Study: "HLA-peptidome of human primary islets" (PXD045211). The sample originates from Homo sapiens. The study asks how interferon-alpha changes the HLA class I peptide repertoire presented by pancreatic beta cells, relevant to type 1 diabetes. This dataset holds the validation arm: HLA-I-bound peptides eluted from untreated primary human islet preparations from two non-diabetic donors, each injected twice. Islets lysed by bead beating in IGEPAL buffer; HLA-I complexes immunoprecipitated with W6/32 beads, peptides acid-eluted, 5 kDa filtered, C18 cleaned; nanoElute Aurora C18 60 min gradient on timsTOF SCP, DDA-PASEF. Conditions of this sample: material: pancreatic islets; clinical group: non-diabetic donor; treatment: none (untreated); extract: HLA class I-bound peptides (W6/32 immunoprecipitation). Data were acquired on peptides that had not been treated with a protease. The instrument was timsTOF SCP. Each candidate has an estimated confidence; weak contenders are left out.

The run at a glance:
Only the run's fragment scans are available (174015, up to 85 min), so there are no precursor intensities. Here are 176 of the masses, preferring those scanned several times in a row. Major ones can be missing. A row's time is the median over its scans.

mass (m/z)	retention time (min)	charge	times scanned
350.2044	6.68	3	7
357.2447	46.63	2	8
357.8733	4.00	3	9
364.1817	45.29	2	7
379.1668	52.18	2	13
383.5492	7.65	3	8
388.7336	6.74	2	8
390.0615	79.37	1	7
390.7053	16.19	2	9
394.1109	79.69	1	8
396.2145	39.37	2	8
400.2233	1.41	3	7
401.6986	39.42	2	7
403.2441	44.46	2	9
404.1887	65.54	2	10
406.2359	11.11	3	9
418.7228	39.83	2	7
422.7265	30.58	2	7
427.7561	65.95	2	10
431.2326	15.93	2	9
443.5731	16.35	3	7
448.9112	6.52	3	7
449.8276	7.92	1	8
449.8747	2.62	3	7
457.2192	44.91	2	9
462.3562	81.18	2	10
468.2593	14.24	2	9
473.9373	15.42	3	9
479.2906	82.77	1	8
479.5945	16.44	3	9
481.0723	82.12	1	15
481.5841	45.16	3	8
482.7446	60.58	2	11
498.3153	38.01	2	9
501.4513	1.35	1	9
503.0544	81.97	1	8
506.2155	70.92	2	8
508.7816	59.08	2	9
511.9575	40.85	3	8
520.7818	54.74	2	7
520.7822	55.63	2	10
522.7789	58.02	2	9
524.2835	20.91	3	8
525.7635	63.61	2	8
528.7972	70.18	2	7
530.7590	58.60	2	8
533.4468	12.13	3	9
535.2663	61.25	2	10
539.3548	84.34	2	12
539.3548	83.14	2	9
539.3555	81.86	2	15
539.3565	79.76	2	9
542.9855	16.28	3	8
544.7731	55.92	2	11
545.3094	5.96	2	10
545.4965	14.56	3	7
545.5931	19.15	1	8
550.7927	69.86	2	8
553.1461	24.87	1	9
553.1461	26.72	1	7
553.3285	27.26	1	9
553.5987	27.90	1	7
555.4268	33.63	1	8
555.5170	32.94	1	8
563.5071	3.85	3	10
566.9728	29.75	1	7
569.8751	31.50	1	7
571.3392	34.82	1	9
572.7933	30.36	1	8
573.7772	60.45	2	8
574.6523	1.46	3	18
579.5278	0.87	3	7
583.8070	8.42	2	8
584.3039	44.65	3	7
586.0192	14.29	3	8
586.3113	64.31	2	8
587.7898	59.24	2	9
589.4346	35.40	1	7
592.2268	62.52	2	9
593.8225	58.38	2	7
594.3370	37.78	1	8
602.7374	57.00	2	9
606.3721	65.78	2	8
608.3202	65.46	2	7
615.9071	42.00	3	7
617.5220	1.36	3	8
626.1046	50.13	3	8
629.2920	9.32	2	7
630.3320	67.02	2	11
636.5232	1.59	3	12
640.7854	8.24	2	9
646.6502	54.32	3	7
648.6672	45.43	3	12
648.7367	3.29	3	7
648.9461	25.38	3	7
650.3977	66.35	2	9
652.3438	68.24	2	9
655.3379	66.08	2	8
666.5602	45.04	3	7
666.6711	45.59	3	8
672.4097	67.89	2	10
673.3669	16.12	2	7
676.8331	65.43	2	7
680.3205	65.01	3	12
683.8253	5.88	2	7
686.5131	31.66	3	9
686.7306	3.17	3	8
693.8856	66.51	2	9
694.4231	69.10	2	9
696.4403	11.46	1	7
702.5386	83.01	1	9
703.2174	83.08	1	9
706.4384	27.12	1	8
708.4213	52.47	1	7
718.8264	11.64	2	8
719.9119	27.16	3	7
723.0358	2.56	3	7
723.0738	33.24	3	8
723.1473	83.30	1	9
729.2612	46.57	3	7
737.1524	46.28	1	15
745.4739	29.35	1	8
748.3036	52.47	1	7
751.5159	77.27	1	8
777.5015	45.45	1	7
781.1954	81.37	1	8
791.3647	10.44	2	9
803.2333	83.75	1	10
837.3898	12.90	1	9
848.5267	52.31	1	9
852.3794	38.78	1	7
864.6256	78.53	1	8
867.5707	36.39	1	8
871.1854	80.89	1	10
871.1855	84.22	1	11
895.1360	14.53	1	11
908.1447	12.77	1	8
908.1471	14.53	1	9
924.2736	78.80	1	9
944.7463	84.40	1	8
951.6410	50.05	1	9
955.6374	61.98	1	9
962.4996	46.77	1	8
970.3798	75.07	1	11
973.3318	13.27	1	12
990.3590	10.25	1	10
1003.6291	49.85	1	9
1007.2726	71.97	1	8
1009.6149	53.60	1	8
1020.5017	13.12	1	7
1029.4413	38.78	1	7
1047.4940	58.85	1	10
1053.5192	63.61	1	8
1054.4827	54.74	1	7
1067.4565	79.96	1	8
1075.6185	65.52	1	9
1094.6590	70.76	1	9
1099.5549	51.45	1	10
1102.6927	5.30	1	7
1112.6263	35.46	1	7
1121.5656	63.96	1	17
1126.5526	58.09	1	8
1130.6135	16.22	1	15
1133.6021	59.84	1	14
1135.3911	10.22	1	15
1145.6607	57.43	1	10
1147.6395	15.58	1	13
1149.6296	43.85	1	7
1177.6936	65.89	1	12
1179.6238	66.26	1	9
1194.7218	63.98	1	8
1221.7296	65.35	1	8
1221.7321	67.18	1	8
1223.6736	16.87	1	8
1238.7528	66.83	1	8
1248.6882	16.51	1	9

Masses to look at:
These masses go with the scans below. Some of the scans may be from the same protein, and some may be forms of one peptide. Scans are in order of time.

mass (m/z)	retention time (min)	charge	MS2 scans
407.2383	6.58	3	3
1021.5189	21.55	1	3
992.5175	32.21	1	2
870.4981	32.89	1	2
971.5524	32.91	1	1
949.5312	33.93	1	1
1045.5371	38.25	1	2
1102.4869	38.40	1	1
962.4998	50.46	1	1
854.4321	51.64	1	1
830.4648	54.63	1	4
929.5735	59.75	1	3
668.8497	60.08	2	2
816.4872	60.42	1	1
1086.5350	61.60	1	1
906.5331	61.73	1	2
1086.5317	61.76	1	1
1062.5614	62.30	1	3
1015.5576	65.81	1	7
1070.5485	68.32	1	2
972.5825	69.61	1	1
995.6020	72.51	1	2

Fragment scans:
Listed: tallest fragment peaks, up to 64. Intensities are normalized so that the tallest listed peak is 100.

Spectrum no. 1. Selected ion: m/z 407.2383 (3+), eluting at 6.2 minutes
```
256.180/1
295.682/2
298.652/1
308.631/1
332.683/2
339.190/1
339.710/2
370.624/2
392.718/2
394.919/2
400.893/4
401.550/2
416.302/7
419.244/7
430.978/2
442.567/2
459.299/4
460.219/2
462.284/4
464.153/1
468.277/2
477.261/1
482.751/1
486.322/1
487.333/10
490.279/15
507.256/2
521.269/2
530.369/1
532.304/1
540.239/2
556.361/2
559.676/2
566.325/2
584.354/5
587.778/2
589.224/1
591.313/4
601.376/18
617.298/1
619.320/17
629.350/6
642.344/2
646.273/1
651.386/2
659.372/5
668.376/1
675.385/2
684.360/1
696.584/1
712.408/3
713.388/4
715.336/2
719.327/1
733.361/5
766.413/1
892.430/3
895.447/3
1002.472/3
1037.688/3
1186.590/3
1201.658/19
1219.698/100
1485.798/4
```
Fragment annotation: 416.30 y3+ +IRK | 487.33 y4+ +A | 601.38 y5+ +N | 482.75 y8++ +YAE | 532.30 y9++ +V | 256.18 b2+ +RV | 419.24 b3+ +Y | 490.28 b4+ +A | 619.32 b5+ +E | 733.36 b6+ +N | 584.35 y5-NH3+ | 712.41 y6-H2O+ | 713.39 y6-NH3+ | 392.72 y7-NH3++ | 715.34 b6-H2O+ | 462.28 a4+ | 401.55 precursor-NH3+++ | 1219.70 precursor+
Candidate sequences:
1. RVYAENAIRK | very high

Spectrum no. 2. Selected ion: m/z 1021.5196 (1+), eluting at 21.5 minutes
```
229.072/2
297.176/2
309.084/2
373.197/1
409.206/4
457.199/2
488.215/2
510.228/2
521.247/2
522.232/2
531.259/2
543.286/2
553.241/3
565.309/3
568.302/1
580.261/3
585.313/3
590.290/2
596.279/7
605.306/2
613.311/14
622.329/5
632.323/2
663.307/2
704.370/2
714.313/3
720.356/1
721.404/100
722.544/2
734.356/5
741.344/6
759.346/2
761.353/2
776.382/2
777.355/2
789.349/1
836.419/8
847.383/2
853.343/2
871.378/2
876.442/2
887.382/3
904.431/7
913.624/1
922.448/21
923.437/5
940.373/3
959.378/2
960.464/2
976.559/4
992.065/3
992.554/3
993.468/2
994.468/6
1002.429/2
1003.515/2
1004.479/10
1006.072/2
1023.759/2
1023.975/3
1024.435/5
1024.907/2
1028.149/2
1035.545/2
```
Fragment annotation: 409.21 y3+ +YQV | 565.31 y4+ +R | 622.33 y5+ +G | 721.40 y6+ +V | 836.42 y7+ +D | 457.20 b5+ | 613.31 b6+ +R | 776.38 b7+ +Y | 904.43 b8+ +Q | 605.31 y5-NH3+ | 704.37 y6-NH3+ | 596.28 b6-NH3+ | 759.35 b7-NH3+ | 887.38 b8-NH3+ | 585.31 a6+ | 876.44 a8+ | 1003.52 precursor-H2O+ | 1004.48 precursor-NH3+
Candidate sequences:
1. GQDVGRYQV | very high

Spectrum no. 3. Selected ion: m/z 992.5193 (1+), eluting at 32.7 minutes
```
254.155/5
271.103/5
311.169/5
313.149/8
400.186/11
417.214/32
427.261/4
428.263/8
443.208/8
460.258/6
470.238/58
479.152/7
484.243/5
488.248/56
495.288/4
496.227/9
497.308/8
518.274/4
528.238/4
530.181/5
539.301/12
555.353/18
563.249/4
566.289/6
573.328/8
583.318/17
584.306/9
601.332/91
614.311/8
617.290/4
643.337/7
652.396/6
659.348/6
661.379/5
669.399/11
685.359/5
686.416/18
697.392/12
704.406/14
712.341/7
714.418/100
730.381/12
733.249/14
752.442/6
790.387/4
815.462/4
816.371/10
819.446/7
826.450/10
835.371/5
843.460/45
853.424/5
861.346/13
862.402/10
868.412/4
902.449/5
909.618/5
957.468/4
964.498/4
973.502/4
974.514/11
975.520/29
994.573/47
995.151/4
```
Fragment annotation: 704.41 y6+ | 417.21 b4+ | 488.25 b5+ +A | 601.33 b6+ +L | 714.42 b7+ +L | 843.46 b8+ +E | 400.19 b4-NH3+ | 470.24 b5-H2O+ | 583.32 b6-H2O+ | 584.31 b6-NH3+ | 697.39 b7-NH3+ | 460.26 a5+ | 686.42 a7+ | 815.46 a8+ | 427.26 internal ALLE
Candidate sequences:
1. SSNKALLEM | very high

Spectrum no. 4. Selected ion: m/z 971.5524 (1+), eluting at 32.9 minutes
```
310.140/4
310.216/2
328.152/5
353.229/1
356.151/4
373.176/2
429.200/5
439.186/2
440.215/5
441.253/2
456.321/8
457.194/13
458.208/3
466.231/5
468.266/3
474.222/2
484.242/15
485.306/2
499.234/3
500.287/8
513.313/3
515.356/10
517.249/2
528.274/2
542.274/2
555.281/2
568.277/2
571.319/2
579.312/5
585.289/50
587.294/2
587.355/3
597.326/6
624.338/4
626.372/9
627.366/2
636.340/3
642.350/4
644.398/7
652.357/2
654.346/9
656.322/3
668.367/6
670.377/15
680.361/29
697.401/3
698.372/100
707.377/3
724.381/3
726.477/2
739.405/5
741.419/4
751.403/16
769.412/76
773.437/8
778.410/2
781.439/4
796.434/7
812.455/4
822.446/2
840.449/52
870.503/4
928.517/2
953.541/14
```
Fragment annotation: 515.36 y5+ | 644.40 y6+ +E | 773.44 y7+ +E | 870.50 y8+ +P | 328.15 b3+ +TPE | 457.19 b4+ +E | 585.29 b5+ +K | 698.37 b6+ +L | 769.41 b7+ +A | 840.45 b8+ +A | 627.37 y6-NH3+ | 439.19 b4-H2O+ | 680.36 b6-H2O+ | 751.40 b7-H2O+ | 822.45 b8-H2O+ | 429.20 a4+ | 670.38 a6+ | 741.42 a7+ | 812.46 a8+ | 953.54 precursor-H2O+ | 356.15 internal PEE | 484.24 internal PEEK | 597.33 internal PEEKL | 668.37 internal PEEKLA
Candidate sequences:
1. TPEEKLAAL | very high

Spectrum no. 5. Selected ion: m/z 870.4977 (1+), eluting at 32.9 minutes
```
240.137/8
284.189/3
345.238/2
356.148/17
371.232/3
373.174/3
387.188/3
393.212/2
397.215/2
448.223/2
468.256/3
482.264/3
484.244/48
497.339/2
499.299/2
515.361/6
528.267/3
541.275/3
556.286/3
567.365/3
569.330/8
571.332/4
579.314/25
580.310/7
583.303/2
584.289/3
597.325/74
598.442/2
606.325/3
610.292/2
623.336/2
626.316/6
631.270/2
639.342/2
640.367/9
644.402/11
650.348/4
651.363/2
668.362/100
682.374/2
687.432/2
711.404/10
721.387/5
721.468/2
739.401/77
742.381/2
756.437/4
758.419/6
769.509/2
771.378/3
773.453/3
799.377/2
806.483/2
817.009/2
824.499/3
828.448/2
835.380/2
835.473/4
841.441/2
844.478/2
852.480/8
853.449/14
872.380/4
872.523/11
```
Relative to scan 4, this peptide measures about 101.05 Da lighter. The peaks in common include scan 4's y5+, y6+ and y7+. Shifted by that mass: that scan's b4+ to 356.15 (b3+ here), b5+ to 484.24 (b4+ here), b6+ to 597.33 (b5+ here), b7+ to 668.36 (b6+ here), b8+ to 739.40 (b7+ here).
Fragment annotation: 515.36 y5+ | 644.40 y6+ +E | 773.45 y7+ +E | 356.15 b3+ +PEE | 484.24 b4+ +K | 597.33 b5+ +L | 668.36 b6+ +A | 739.40 b7+ +A | 756.44 y7-NH3+ | 579.31 b5-H2O+ | 580.31 b5-NH3+ | 650.35 b6-H2O+ | 721.39 b7-H2O+ | 569.33 a5+ | 640.37 a6+ | 711.40 a7+ | 852.48 precursor-H2O+ | 371.23 internal EKL | 387.19 internal EEK
Candidate sequences:
1. PEEKLAAL | very high

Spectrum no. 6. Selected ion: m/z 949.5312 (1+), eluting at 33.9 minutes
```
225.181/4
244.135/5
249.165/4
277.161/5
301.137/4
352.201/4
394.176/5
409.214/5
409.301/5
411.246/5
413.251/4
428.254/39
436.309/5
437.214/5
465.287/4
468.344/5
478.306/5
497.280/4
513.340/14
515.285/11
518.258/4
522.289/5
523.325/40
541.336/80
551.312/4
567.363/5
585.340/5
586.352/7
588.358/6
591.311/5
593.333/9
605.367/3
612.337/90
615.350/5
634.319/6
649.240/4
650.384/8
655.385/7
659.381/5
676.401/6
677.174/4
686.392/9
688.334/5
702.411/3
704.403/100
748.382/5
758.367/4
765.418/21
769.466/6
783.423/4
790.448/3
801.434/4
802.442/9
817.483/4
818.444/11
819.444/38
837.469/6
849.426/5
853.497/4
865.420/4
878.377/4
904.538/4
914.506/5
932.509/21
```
Fragment annotation: 409.21 y3+ +YNL | 522.29 y4+ +I | 650.38 y5+ +K | 765.42 y6+ +D | 428.25 b4+ | 541.34 b5+ +I | 704.40 b6+ +Y | 818.44 b7+ +N | 748.38 y6-NH3+ | 819.44 y7-NH3+ | 523.33 b5-H2O+ | 686.39 b6-H2O+ | 801.43 b7-NH3+ | 513.34 a5+ | 676.40 a6+ | 790.45 a7+ | 932.51 precursor-NH3+ | 244.14 internal DK | 249.17 internal IY-CO | 277.16 internal IY
Candidate sequences:
1. IADKIYNL | moderate
2. LADKLYNL | very low
I/L variants: identical fragment masses.

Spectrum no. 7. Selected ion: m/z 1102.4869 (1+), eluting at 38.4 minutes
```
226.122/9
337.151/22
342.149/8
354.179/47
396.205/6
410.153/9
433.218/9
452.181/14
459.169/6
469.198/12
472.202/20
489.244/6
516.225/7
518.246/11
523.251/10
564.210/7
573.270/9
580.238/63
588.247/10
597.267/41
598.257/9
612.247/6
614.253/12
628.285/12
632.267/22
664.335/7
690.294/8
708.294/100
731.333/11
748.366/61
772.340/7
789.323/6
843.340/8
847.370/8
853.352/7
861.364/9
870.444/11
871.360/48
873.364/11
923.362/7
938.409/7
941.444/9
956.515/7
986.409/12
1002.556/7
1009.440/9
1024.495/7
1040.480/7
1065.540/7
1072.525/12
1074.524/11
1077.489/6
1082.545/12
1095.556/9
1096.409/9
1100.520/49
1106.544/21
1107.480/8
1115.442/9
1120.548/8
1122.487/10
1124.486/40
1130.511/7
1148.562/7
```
Fragment annotation: 523.25 y4+ | 748.37 y6+ +PQ | 452.18 b4+ | 580.24 b5+ +Q | 708.29 b6+ +Q | 871.36 b7+ +Y | 731.33 y6-NH3+ | 690.29 b6-H2O+ | 853.35 b7-H2O+ | 354.18 internal PQQ | 469.20 internal QDPQ
Candidate sequences:
1. (pyro)-QQDPQQYNV | very high

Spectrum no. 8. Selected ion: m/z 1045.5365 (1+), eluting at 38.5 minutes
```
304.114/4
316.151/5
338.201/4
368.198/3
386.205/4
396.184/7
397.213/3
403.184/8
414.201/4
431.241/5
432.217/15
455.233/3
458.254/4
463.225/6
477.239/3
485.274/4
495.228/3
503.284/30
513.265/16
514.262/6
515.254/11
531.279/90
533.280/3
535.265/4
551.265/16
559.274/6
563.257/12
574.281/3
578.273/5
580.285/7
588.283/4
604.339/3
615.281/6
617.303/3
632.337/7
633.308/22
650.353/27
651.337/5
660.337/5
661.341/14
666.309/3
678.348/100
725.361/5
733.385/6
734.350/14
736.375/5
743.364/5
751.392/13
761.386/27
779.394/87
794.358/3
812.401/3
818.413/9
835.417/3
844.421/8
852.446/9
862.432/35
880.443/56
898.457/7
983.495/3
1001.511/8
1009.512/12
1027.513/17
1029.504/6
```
Fragment annotation: 515.25 y4+ | 743.36 y6+ +EV | 531.28 b5+ | 678.35 b6+ +F | 779.39 b7+ +T | 880.44 b8+ +T | 414.20 b4-H2O+ | 513.27 b5-H2O+ | 660.34 b6-H2O+ | 761.39 b7-H2O+ | 862.43 b8-H2O+ | 503.28 a5+ | 650.35 a6+ | 751.39 a7+ | 852.45 a8+ | 1027.51 precursor-H2O+ | 304.11 internal SSE | 316.15 internal SEV | 403.18 internal SSEV | 463.23 internal SEVF | 477.24 internal EVFT | 514.26 b5-H2O+ 13C
Candidate sequences:
1. KSSEVFTTF | very high

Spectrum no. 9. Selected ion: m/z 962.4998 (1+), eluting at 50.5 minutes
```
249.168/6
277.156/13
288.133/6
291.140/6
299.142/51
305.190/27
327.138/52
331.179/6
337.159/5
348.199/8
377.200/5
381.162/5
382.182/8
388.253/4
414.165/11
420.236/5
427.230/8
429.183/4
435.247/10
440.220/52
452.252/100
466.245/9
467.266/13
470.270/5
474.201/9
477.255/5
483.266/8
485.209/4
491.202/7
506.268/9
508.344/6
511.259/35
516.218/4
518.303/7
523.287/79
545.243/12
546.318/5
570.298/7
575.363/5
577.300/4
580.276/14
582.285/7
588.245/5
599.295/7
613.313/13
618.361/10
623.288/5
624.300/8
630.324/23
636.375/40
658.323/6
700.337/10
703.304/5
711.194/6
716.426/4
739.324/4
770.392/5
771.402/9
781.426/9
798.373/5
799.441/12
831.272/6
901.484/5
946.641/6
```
Fragment annotation: 452.25 y4+ | 523.29 y5+ +A | 636.38 y6+ +L | 799.44 y7+ +Y | 327.14 b2+ +YY | 440.22 b3+ +L | 511.26 b4+ +A | 658.32 b5+ +F | 506.27 y5-NH3+ | 618.36 y6-H2O+ | 781.43 y7-H2O+ | 299.14 a2+ | 483.27 a4+ | 630.32 a5+ | 277.16 internal YL | 348.20 internal YLA
Candidate sequences:
1. YYLAFSAK | very high

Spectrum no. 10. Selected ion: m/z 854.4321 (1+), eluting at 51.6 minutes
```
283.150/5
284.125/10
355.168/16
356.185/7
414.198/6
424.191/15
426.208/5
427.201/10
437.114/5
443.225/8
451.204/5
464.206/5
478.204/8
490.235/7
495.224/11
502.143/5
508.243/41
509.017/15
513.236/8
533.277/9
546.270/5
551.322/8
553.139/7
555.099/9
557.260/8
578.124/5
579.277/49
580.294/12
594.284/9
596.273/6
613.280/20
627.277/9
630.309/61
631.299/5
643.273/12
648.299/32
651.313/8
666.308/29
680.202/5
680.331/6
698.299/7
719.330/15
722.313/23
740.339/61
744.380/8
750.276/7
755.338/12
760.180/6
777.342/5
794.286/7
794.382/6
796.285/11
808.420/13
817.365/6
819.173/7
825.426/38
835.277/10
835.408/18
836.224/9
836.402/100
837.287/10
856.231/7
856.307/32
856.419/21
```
Fragment annotation: 630.31 y7+ | 508.24 b5+ | 579.28 b6+ +A | 666.31 b7+ +S | 490.24 b5-H2O+ | 648.30 b7-H2O+ | 719.33 b8-H2O+ | 836.40 precursor-H2O+ | 284.13 internal PEG | 513.24 internal PEGASA
Candidate sequences:
1. (pyro)-QLPEGASAV | very high

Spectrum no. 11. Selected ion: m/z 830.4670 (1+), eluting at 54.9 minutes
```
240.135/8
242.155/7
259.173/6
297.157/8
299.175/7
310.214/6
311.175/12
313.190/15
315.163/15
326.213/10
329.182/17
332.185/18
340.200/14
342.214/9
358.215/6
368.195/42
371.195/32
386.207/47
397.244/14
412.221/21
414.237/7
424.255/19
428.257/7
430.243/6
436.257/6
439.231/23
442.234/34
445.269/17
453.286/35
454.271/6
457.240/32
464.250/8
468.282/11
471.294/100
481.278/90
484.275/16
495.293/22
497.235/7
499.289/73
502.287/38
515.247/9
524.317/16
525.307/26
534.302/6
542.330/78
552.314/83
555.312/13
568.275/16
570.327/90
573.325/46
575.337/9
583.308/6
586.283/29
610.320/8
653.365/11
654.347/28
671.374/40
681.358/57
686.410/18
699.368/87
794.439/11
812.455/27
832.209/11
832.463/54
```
Fragment annotation: 332.19 y3+ +AEL | 445.27 y4+ +L | 502.29 y5+ +G | 573.33 y6+ +A | 686.41 y7+ +I | 329.18 b4+ | 386.21 b5+ +G | 499.29 b6+ +L | 570.33 b7+ +A | 699.37 b8+ +E | 484.28 y5-H2O+ | 555.31 y6-H2O+ | 311.18 b4-H2O+ | 368.20 b5-H2O+ | 481.28 b6-H2O+ | 552.31 b7-H2O+ | 681.36 b8-H2O+ | 358.22 a5+ | 471.29 a6+ | 542.33 a7+ | 671.37 a8+ | 812.46 precursor-H2O+ | 242.16 internal IAG | 313.19 internal AGLA | 371.20 internal GLAE
Candidate sequences:
1. GSIAGLAEL | very high

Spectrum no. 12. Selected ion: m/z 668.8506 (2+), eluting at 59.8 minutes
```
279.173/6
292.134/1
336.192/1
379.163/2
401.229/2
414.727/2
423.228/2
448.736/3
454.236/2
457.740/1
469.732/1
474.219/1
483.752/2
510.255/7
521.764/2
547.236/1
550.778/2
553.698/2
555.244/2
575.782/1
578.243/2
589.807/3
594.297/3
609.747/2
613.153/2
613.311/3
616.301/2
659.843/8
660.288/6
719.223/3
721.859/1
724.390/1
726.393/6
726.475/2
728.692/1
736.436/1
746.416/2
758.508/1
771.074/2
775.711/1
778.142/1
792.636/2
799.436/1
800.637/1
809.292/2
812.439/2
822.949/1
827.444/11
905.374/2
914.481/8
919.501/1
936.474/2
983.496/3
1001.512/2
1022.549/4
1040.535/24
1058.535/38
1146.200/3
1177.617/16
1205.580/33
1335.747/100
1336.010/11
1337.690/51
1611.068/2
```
Fragment annotation: 279.17 y2+ +FL | 336.19 y3+ +G | 423.23 y4+ +S | 510.26 y5+ +S | 724.39 y7+ +LT | 936.47 y9+ +PD | 401.23 b3+ +RPF | 613.31 b5+ +PD | 726.39 b6+ +L | 827.44 b7+ +T | 914.48 b8+ +S | 457.74 b8++ | 1001.51 b9+ +S | 1058.54 b10+ +G | 1205.58 b11+ +F | 448.74 b8-H2O++ | 983.50 b9-H2O+ | 1040.54 b10-H2O+ | 594.30 b11-H2O++ | 1177.62 a11+ | 659.84 precursor-H2O++ | 292.13 internal SGF | 379.16 internal SSGF
Candidate sequences:
1. RPFPDLTSSGFL | very high

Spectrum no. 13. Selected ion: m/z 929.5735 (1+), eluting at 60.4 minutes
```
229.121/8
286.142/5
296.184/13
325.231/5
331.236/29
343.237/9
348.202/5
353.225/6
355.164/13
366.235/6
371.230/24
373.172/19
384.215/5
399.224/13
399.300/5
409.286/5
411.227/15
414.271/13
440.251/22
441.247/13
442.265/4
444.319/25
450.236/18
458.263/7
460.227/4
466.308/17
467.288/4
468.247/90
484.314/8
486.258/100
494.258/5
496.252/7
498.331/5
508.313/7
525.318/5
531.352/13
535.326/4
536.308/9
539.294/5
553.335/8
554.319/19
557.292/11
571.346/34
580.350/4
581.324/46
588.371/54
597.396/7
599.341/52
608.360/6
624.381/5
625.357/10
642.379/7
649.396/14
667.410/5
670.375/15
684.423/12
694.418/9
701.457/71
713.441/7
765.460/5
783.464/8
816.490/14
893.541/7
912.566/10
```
Fragment annotation: 331.24 y3+ +LAK | 444.32 y4+ +L | 531.35 y5+ +S | 588.37 y6+ +G | 701.46 y7+ +L | 816.49 y8+ +D | 229.12 b2+ +LD | 399.22 b4+ +LG | 486.26 b5+ +S | 599.34 b6+ +L | 783.46 b8+ +LA | 571.35 y6-NH3+ | 684.42 y7-NH3+ | 468.25 b5-H2O+ | 581.32 b6-H2O+ | 694.42 b7-H2O+ | 765.46 b8-H2O+ | 371.23 a4+ | 458.26 a5+ | 286.14 internal DLG | 373.17 internal DLGS
Candidate sequences:
1. LDLGSLLAK | high
2. DLGSLLAKL | very low
The fragments do not clearly separate these candidates.

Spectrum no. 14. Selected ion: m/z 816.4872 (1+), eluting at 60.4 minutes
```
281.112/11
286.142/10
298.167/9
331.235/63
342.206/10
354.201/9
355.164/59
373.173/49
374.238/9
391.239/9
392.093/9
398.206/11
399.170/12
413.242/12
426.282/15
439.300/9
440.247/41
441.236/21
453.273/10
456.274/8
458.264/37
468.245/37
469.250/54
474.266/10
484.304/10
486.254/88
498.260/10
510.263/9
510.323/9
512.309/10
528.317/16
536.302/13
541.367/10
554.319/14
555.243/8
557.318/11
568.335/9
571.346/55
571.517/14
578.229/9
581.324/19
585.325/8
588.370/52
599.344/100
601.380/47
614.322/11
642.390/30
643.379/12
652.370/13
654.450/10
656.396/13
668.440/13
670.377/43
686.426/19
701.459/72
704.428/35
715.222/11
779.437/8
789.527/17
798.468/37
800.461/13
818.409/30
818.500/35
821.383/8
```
Against scan 13, this peptide measures about 113.09 Da lighter. Recurring here: scan 13's y3+, y6+ and y7+. Moved by the same mass: scan 13's b4+ to 286.14 (b3+ here), b5+ to 373.17 (b4+ here), b6+ to 486.25 (b5+ here), b8+ to 670.38 (b7+ here).
Fragment annotation: 331.24 y3+ +LAK | 588.37 y6+ +GSL | 701.46 y7+ +L | 286.14 b3+ +DLG | 373.17 b4+ +S | 486.25 b5+ +L | 599.34 b6+ +L | 670.38 b7+ +A | 571.35 y6-NH3+ | 355.16 b4-H2O+ | 468.25 b5-H2O+ | 581.32 b6-H2O+ | 652.37 b7-H2O+ | 458.26 a5+ | 642.39 a7+ | 798.47 precursor-H2O+
Candidate sequences:
1. DLGSLLAK | very high

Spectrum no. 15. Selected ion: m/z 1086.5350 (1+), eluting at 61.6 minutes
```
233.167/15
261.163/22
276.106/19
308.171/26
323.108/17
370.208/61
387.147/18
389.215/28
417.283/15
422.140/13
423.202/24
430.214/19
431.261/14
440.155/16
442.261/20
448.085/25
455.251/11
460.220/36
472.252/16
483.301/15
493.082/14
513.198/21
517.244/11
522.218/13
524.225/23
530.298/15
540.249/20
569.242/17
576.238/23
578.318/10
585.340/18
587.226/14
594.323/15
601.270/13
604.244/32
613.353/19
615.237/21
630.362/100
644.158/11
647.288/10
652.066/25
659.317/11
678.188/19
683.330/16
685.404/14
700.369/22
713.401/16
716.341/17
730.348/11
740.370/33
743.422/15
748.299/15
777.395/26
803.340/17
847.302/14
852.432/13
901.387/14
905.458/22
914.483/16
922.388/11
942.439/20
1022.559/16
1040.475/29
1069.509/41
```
Fragment annotation: 604.24 y4+ | 370.21 b4+ | 483.30 b5+ +I | 630.36 b6+ +F | 777.40 b7+ +M(ox) | 905.46 b8+ +Q | 540.25 y4-CH4SO+ | 587.23 y4-NH3+ | 852.43 y7-CH4SO+ | 713.40 b7-CH4SO+ | 1069.51 precursor-NH3+ | 389.22 internal QIF
Candidate sequences:
1. GLAQIFM(ox)QY | very high

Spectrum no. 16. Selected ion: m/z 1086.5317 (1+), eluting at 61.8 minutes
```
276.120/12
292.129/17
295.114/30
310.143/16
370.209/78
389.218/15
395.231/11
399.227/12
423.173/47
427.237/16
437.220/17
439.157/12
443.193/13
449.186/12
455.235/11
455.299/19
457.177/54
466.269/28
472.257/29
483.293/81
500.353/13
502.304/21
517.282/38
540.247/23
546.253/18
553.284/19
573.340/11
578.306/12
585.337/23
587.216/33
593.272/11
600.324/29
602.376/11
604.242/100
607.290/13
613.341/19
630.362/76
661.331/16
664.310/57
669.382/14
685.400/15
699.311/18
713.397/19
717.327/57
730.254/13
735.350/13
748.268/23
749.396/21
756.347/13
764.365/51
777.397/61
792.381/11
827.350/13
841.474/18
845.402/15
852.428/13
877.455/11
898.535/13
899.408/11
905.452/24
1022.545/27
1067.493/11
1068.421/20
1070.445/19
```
Same precursor as scan 15 and at about the same time. The peaks in common include scan 15's b4+, b5+, b6+, b7+, b8+ and y4+.
Fragment annotation: 310.14 y2+ +QY | 457.18 y3+ +M(ox) | 604.24 y4+ +F | 717.33 y5+ +I | 370.21 b4+ | 483.29 b5+ +I | 630.36 b6+ +F | 777.40 b7+ +M(ox) | 905.45 b8+ +Q | 292.13 y2-H2O+ | 540.25 y4-CH4SO+ | 587.22 y4-NH3+ | 852.43 y7-CH4SO+ | 899.41 y7-NH3+ | 466.27 b5-NH3+ | 613.34 b6-NH3+ | 713.40 b7-CH4SO+ | 455.30 a5+ | 602.38 a6+ | 749.40 a7+ | 877.46 a8+ | 1022.55 precursor-CH4SO+ | 295.11 internal FM(ox) | 389.22 internal QIF | 423.17 internal FM(ox)Q
Candidate sequences:
1. GLAQIFM(ox)QY | very high

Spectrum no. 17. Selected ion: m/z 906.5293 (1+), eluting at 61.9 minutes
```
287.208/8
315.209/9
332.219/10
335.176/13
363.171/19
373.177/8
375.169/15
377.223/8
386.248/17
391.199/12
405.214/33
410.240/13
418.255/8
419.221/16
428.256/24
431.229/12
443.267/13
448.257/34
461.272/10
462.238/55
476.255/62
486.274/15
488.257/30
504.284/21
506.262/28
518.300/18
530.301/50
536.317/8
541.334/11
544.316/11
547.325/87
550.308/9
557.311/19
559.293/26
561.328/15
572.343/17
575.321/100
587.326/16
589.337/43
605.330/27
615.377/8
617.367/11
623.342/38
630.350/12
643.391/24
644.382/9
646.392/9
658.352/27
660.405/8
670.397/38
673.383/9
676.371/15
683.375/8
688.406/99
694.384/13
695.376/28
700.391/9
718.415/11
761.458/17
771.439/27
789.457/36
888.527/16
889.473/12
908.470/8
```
Fragment annotation: 332.22 y3+ +LTV | 536.32 y5+ +GF | 623.34 y6+ +S | 694.38 y7+ +A | 428.26 b5+ | 575.32 b6+ +F | 688.41 b7+ +L | 789.46 b8+ +T | 461.27 y4-H2O+ | 518.30 y5-H2O+ | 605.33 y6-H2O+ | 676.37 y7-H2O+ | 410.24 b5-H2O+ | 557.31 b6-H2O+ | 670.40 b7-H2O+ | 771.44 b8-H2O+ | 547.33 a6+ | 660.41 a7+ | 761.46 a8+ | 888.53 precursor-H2O+ | 363.17 internal ASGF | 405.21 internal SGFL
Candidate sequences:
1. VLASGFLTV | very high

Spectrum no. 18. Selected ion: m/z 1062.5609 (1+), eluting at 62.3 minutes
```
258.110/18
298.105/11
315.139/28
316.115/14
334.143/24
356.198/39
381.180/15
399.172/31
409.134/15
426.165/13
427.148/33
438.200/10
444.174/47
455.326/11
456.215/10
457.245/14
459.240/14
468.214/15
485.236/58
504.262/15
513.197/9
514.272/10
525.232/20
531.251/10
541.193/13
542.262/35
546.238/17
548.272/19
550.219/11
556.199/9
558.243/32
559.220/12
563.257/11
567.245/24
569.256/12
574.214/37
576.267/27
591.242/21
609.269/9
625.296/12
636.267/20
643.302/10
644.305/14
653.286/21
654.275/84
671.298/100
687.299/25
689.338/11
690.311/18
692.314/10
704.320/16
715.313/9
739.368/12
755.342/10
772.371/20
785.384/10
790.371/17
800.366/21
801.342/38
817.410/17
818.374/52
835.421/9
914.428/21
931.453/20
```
Fragment annotation: 835.42 y7+ | 356.20 b3+ +NLQ | 485.24 b4+ +E | 542.26 b5+ +G | 671.30 b6+ +E | 818.37 b7+ +F | 931.45 b8+ +L | 689.34 y6-H2O+ | 817.41 y7-H2O+ | 468.21 b4-NH3+ | 525.23 b5-NH3+ | 653.29 b6-H2O+ | 654.28 b6-NH3+ | 800.37 b7-H2O+ | 801.34 b7-NH3+ | 914.43 b8-NH3+ | 457.25 a4+ | 643.30 a6+ | 790.37 a7+ | 258.11 internal QE | 298.11 internal EGE-H2O | 316.12 internal EGE | 334.14 internal GEF | 444.17 internal QEGE
Candidate sequences:
1. NLQEGEFLL | very high

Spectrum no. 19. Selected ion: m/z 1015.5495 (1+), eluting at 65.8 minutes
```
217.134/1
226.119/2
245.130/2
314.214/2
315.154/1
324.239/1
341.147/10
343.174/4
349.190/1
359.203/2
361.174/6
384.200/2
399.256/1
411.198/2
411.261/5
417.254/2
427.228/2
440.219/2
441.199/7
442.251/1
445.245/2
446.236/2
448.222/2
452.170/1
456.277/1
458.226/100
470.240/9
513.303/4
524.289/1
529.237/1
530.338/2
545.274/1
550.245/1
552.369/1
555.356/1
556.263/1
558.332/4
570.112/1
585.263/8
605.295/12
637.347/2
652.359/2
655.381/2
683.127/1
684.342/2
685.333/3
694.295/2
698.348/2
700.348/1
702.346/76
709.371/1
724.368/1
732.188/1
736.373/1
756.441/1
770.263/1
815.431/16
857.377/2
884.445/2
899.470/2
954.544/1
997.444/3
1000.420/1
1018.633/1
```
Fragment annotation: 361.17 y3+ +QDV | 458.23 y4+ +P | 605.30 y5+ +F | 702.35 y6+ +P | 815.43 y7+ +L | 314.21 b3+ +SLL | 411.26 b4+ +P | 558.33 b5+ +F | 655.38 b6+ +P | 440.22 y4-H2O+ | 441.20 y4-NH3+ | 684.34 y6-H2O+ | 685.33 y6-NH3+ | 530.34 a5+ | 217.13 internal PF-CO | 226.12 internal PQ | 245.13 internal PF | 341.15 internal PQD | 470.24 internal PFPQ | 585.26 internal PFPQD
Candidate sequences:
1. SLLPFPQDV | very high

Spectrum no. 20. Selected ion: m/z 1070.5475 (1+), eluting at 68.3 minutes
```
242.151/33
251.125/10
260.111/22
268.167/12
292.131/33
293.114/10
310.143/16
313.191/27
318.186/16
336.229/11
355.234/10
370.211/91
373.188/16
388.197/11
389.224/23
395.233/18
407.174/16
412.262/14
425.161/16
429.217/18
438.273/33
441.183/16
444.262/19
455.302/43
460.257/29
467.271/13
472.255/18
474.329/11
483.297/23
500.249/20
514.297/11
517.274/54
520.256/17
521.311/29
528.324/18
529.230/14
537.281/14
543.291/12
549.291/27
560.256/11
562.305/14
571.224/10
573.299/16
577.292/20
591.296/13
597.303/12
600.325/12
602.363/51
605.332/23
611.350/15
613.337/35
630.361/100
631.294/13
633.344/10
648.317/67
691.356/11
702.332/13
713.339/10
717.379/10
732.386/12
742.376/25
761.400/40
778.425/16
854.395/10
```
Relative to scan 16, the neutral mass is about 15.98 Da lighter. Shared peaks include that scan's b4+, b5+, b6+ and y2+. Shifted by that mass: scan 16's b7+ to 761.40, y3+ to 441.18.
Fragment annotation: 310.14 y2+ +QY | 441.18 y3+ +M | 242.15 b3+ +GLA | 370.21 b4+ +Q | 483.30 b5+ +I | 630.36 b6+ +F | 761.40 b7+ +M | 292.13 y2-H2O+ | 571.22 y4-NH3+ | 613.34 b6-NH3+ | 455.30 a5+ | 602.36 a6+ | 313.19 internal LAQ | 389.22 internal QIF | 407.17 internal FMQ | 460.26 internal AQIF | 520.26 internal QIFM
Candidate sequences:
1. GLAQIFMQY | very high

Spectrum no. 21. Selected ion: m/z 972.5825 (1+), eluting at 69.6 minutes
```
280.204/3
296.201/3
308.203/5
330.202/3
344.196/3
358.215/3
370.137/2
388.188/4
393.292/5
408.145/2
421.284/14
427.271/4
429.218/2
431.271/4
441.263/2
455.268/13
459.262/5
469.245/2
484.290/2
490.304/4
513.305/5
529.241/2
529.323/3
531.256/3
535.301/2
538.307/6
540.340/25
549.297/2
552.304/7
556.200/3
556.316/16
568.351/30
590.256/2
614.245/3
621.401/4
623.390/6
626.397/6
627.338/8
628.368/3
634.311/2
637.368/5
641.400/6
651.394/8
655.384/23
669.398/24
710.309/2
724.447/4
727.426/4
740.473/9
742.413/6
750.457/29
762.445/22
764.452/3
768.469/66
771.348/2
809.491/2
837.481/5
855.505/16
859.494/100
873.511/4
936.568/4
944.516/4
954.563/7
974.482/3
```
Fragment annotation: 552.30 y5+ | 762.45 y7+ +PL | 859.49 y8+ +P | 308.20 b3+ +IPP | 421.28 b4+ +L | 568.35 b5+ +F | 669.40 b6+ +T | 768.47 b7+ +V | 855.51 b8+ +S | 651.39 b6-H2O+ | 750.46 b7-H2O+ | 837.48 b8-H2O+ | 280.20 a3+ | 393.29 a4+ | 641.40 a6+ | 740.47 a7+ | 954.56 precursor-H2O+ | 358.22 internal PLF | 455.27 internal PPLF | 459.26 internal PLFT | 556.32 internal PPLFT | 655.38 internal PPLFTV
Candidate sequences:
1. IPPLFTVSV | very high

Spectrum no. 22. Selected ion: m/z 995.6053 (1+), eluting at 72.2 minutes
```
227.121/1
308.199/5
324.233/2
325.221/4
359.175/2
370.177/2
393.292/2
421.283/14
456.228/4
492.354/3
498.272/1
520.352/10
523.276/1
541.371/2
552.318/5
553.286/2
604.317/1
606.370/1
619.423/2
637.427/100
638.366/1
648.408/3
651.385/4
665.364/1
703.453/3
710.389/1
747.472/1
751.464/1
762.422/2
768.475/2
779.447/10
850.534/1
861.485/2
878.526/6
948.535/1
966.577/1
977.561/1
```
Fragment annotation: 637.43 y6+ | 768.48 y7+ +M | 359.18 b3+ +NLM | 456.23 b4+ +P | 553.29 b5+ +P | 779.45 b7+ +LL | 878.53 b8+ +V | 762.42 b7-NH3+ | 861.49 b8-NH3+ | 751.46 a7+ | 850.53 a8+ | 308.20 internal PPL | 324.23 internal PLL | 421.28 internal PPLL | 520.35 internal PPLLV
Candidate sequences:
1. NLMPPLLVV | very high

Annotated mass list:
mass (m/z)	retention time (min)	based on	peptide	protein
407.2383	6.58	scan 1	RVYAENAIRK	CHMP1A
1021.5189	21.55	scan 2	GQDVGRYQV	SSR4
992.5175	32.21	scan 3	SSNKALLEM	TXLNA
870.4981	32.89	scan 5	PEEKLAAL	TXLNA (or a close relative)
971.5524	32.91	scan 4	TPEEKLAAL	TXLNA (or a close relative)
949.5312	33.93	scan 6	IADKIYNL (I or L uncertain)	ASTN2 (or a close relative)
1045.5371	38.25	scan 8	KSSEVFTTF	TXLNA
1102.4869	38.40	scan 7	(pyro)-QQDPQQYNV	AHR
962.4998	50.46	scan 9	YYLAFSAK	SSR4
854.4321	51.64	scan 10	(pyro)-QLPEGASAV	CHMP1A
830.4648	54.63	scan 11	GSIAGLAEL	TAF6
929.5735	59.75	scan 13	LDLGSLLAK	FAM149A
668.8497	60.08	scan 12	RPFPDLTSSGFL	AHR
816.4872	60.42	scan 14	DLGSLLAK	FAM149A
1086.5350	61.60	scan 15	GLAQIFM(ox)QY	VPS11
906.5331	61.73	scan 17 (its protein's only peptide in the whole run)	VLASGFLTV	TTPAL (rests on one peptide)
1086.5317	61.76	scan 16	GLAQIFM(ox)QY	VPS11
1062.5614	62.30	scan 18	NLQEGEFLL	AHR
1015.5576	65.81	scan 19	SLLPFPQDV	AHR
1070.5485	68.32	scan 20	GLAQIFMQY	VPS11
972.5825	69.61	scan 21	IPPLFTVSV	SSR4
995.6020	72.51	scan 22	NLMPPLLVV	VPS11

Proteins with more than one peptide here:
- Scans 1 and 10: 2 peptides of Charged multivesicular body protein 1a (CHMP1A, Q9HD42). These scans cover residues 46-55 and 167-175 of its 196 residues.
- Scans 2, 9 and 21: 3 peptides of Translocon-associated protein subunit delta (SSR4, P51571). These scans cover residues 80-88, 128-136 and 161-168 of its 173 residues.
- Scans 3, 4, 5 and 8: 4 peptides of Alpha-taxilin (TXLNA, P40222). These scans cover residues 184-192, 403-411 and 438-446 of its 546 residues. 2 of the peptides could also come from a close relative.
- Scans 7, 12, 18 and 19: 4 peptides of Aryl hydrocarbon receptor (AHR, P35869). These scans cover residues 52-60, 111-119, 666-674 and 837-848 of its 848 residues.
- Scans 13 and 14: 2 peptides of Protein FAM149A (FAM149A, A5PLN7). These scans cover residues 6-14 of its 773 residues.
- Scans 15, 16, 20 and 22: 2 peptides of Vacuolar protein sorting-associated protein 11 homolog (VPS11, Q9H270). These scans cover residues 386-394 and 749-757 of its 941 residues.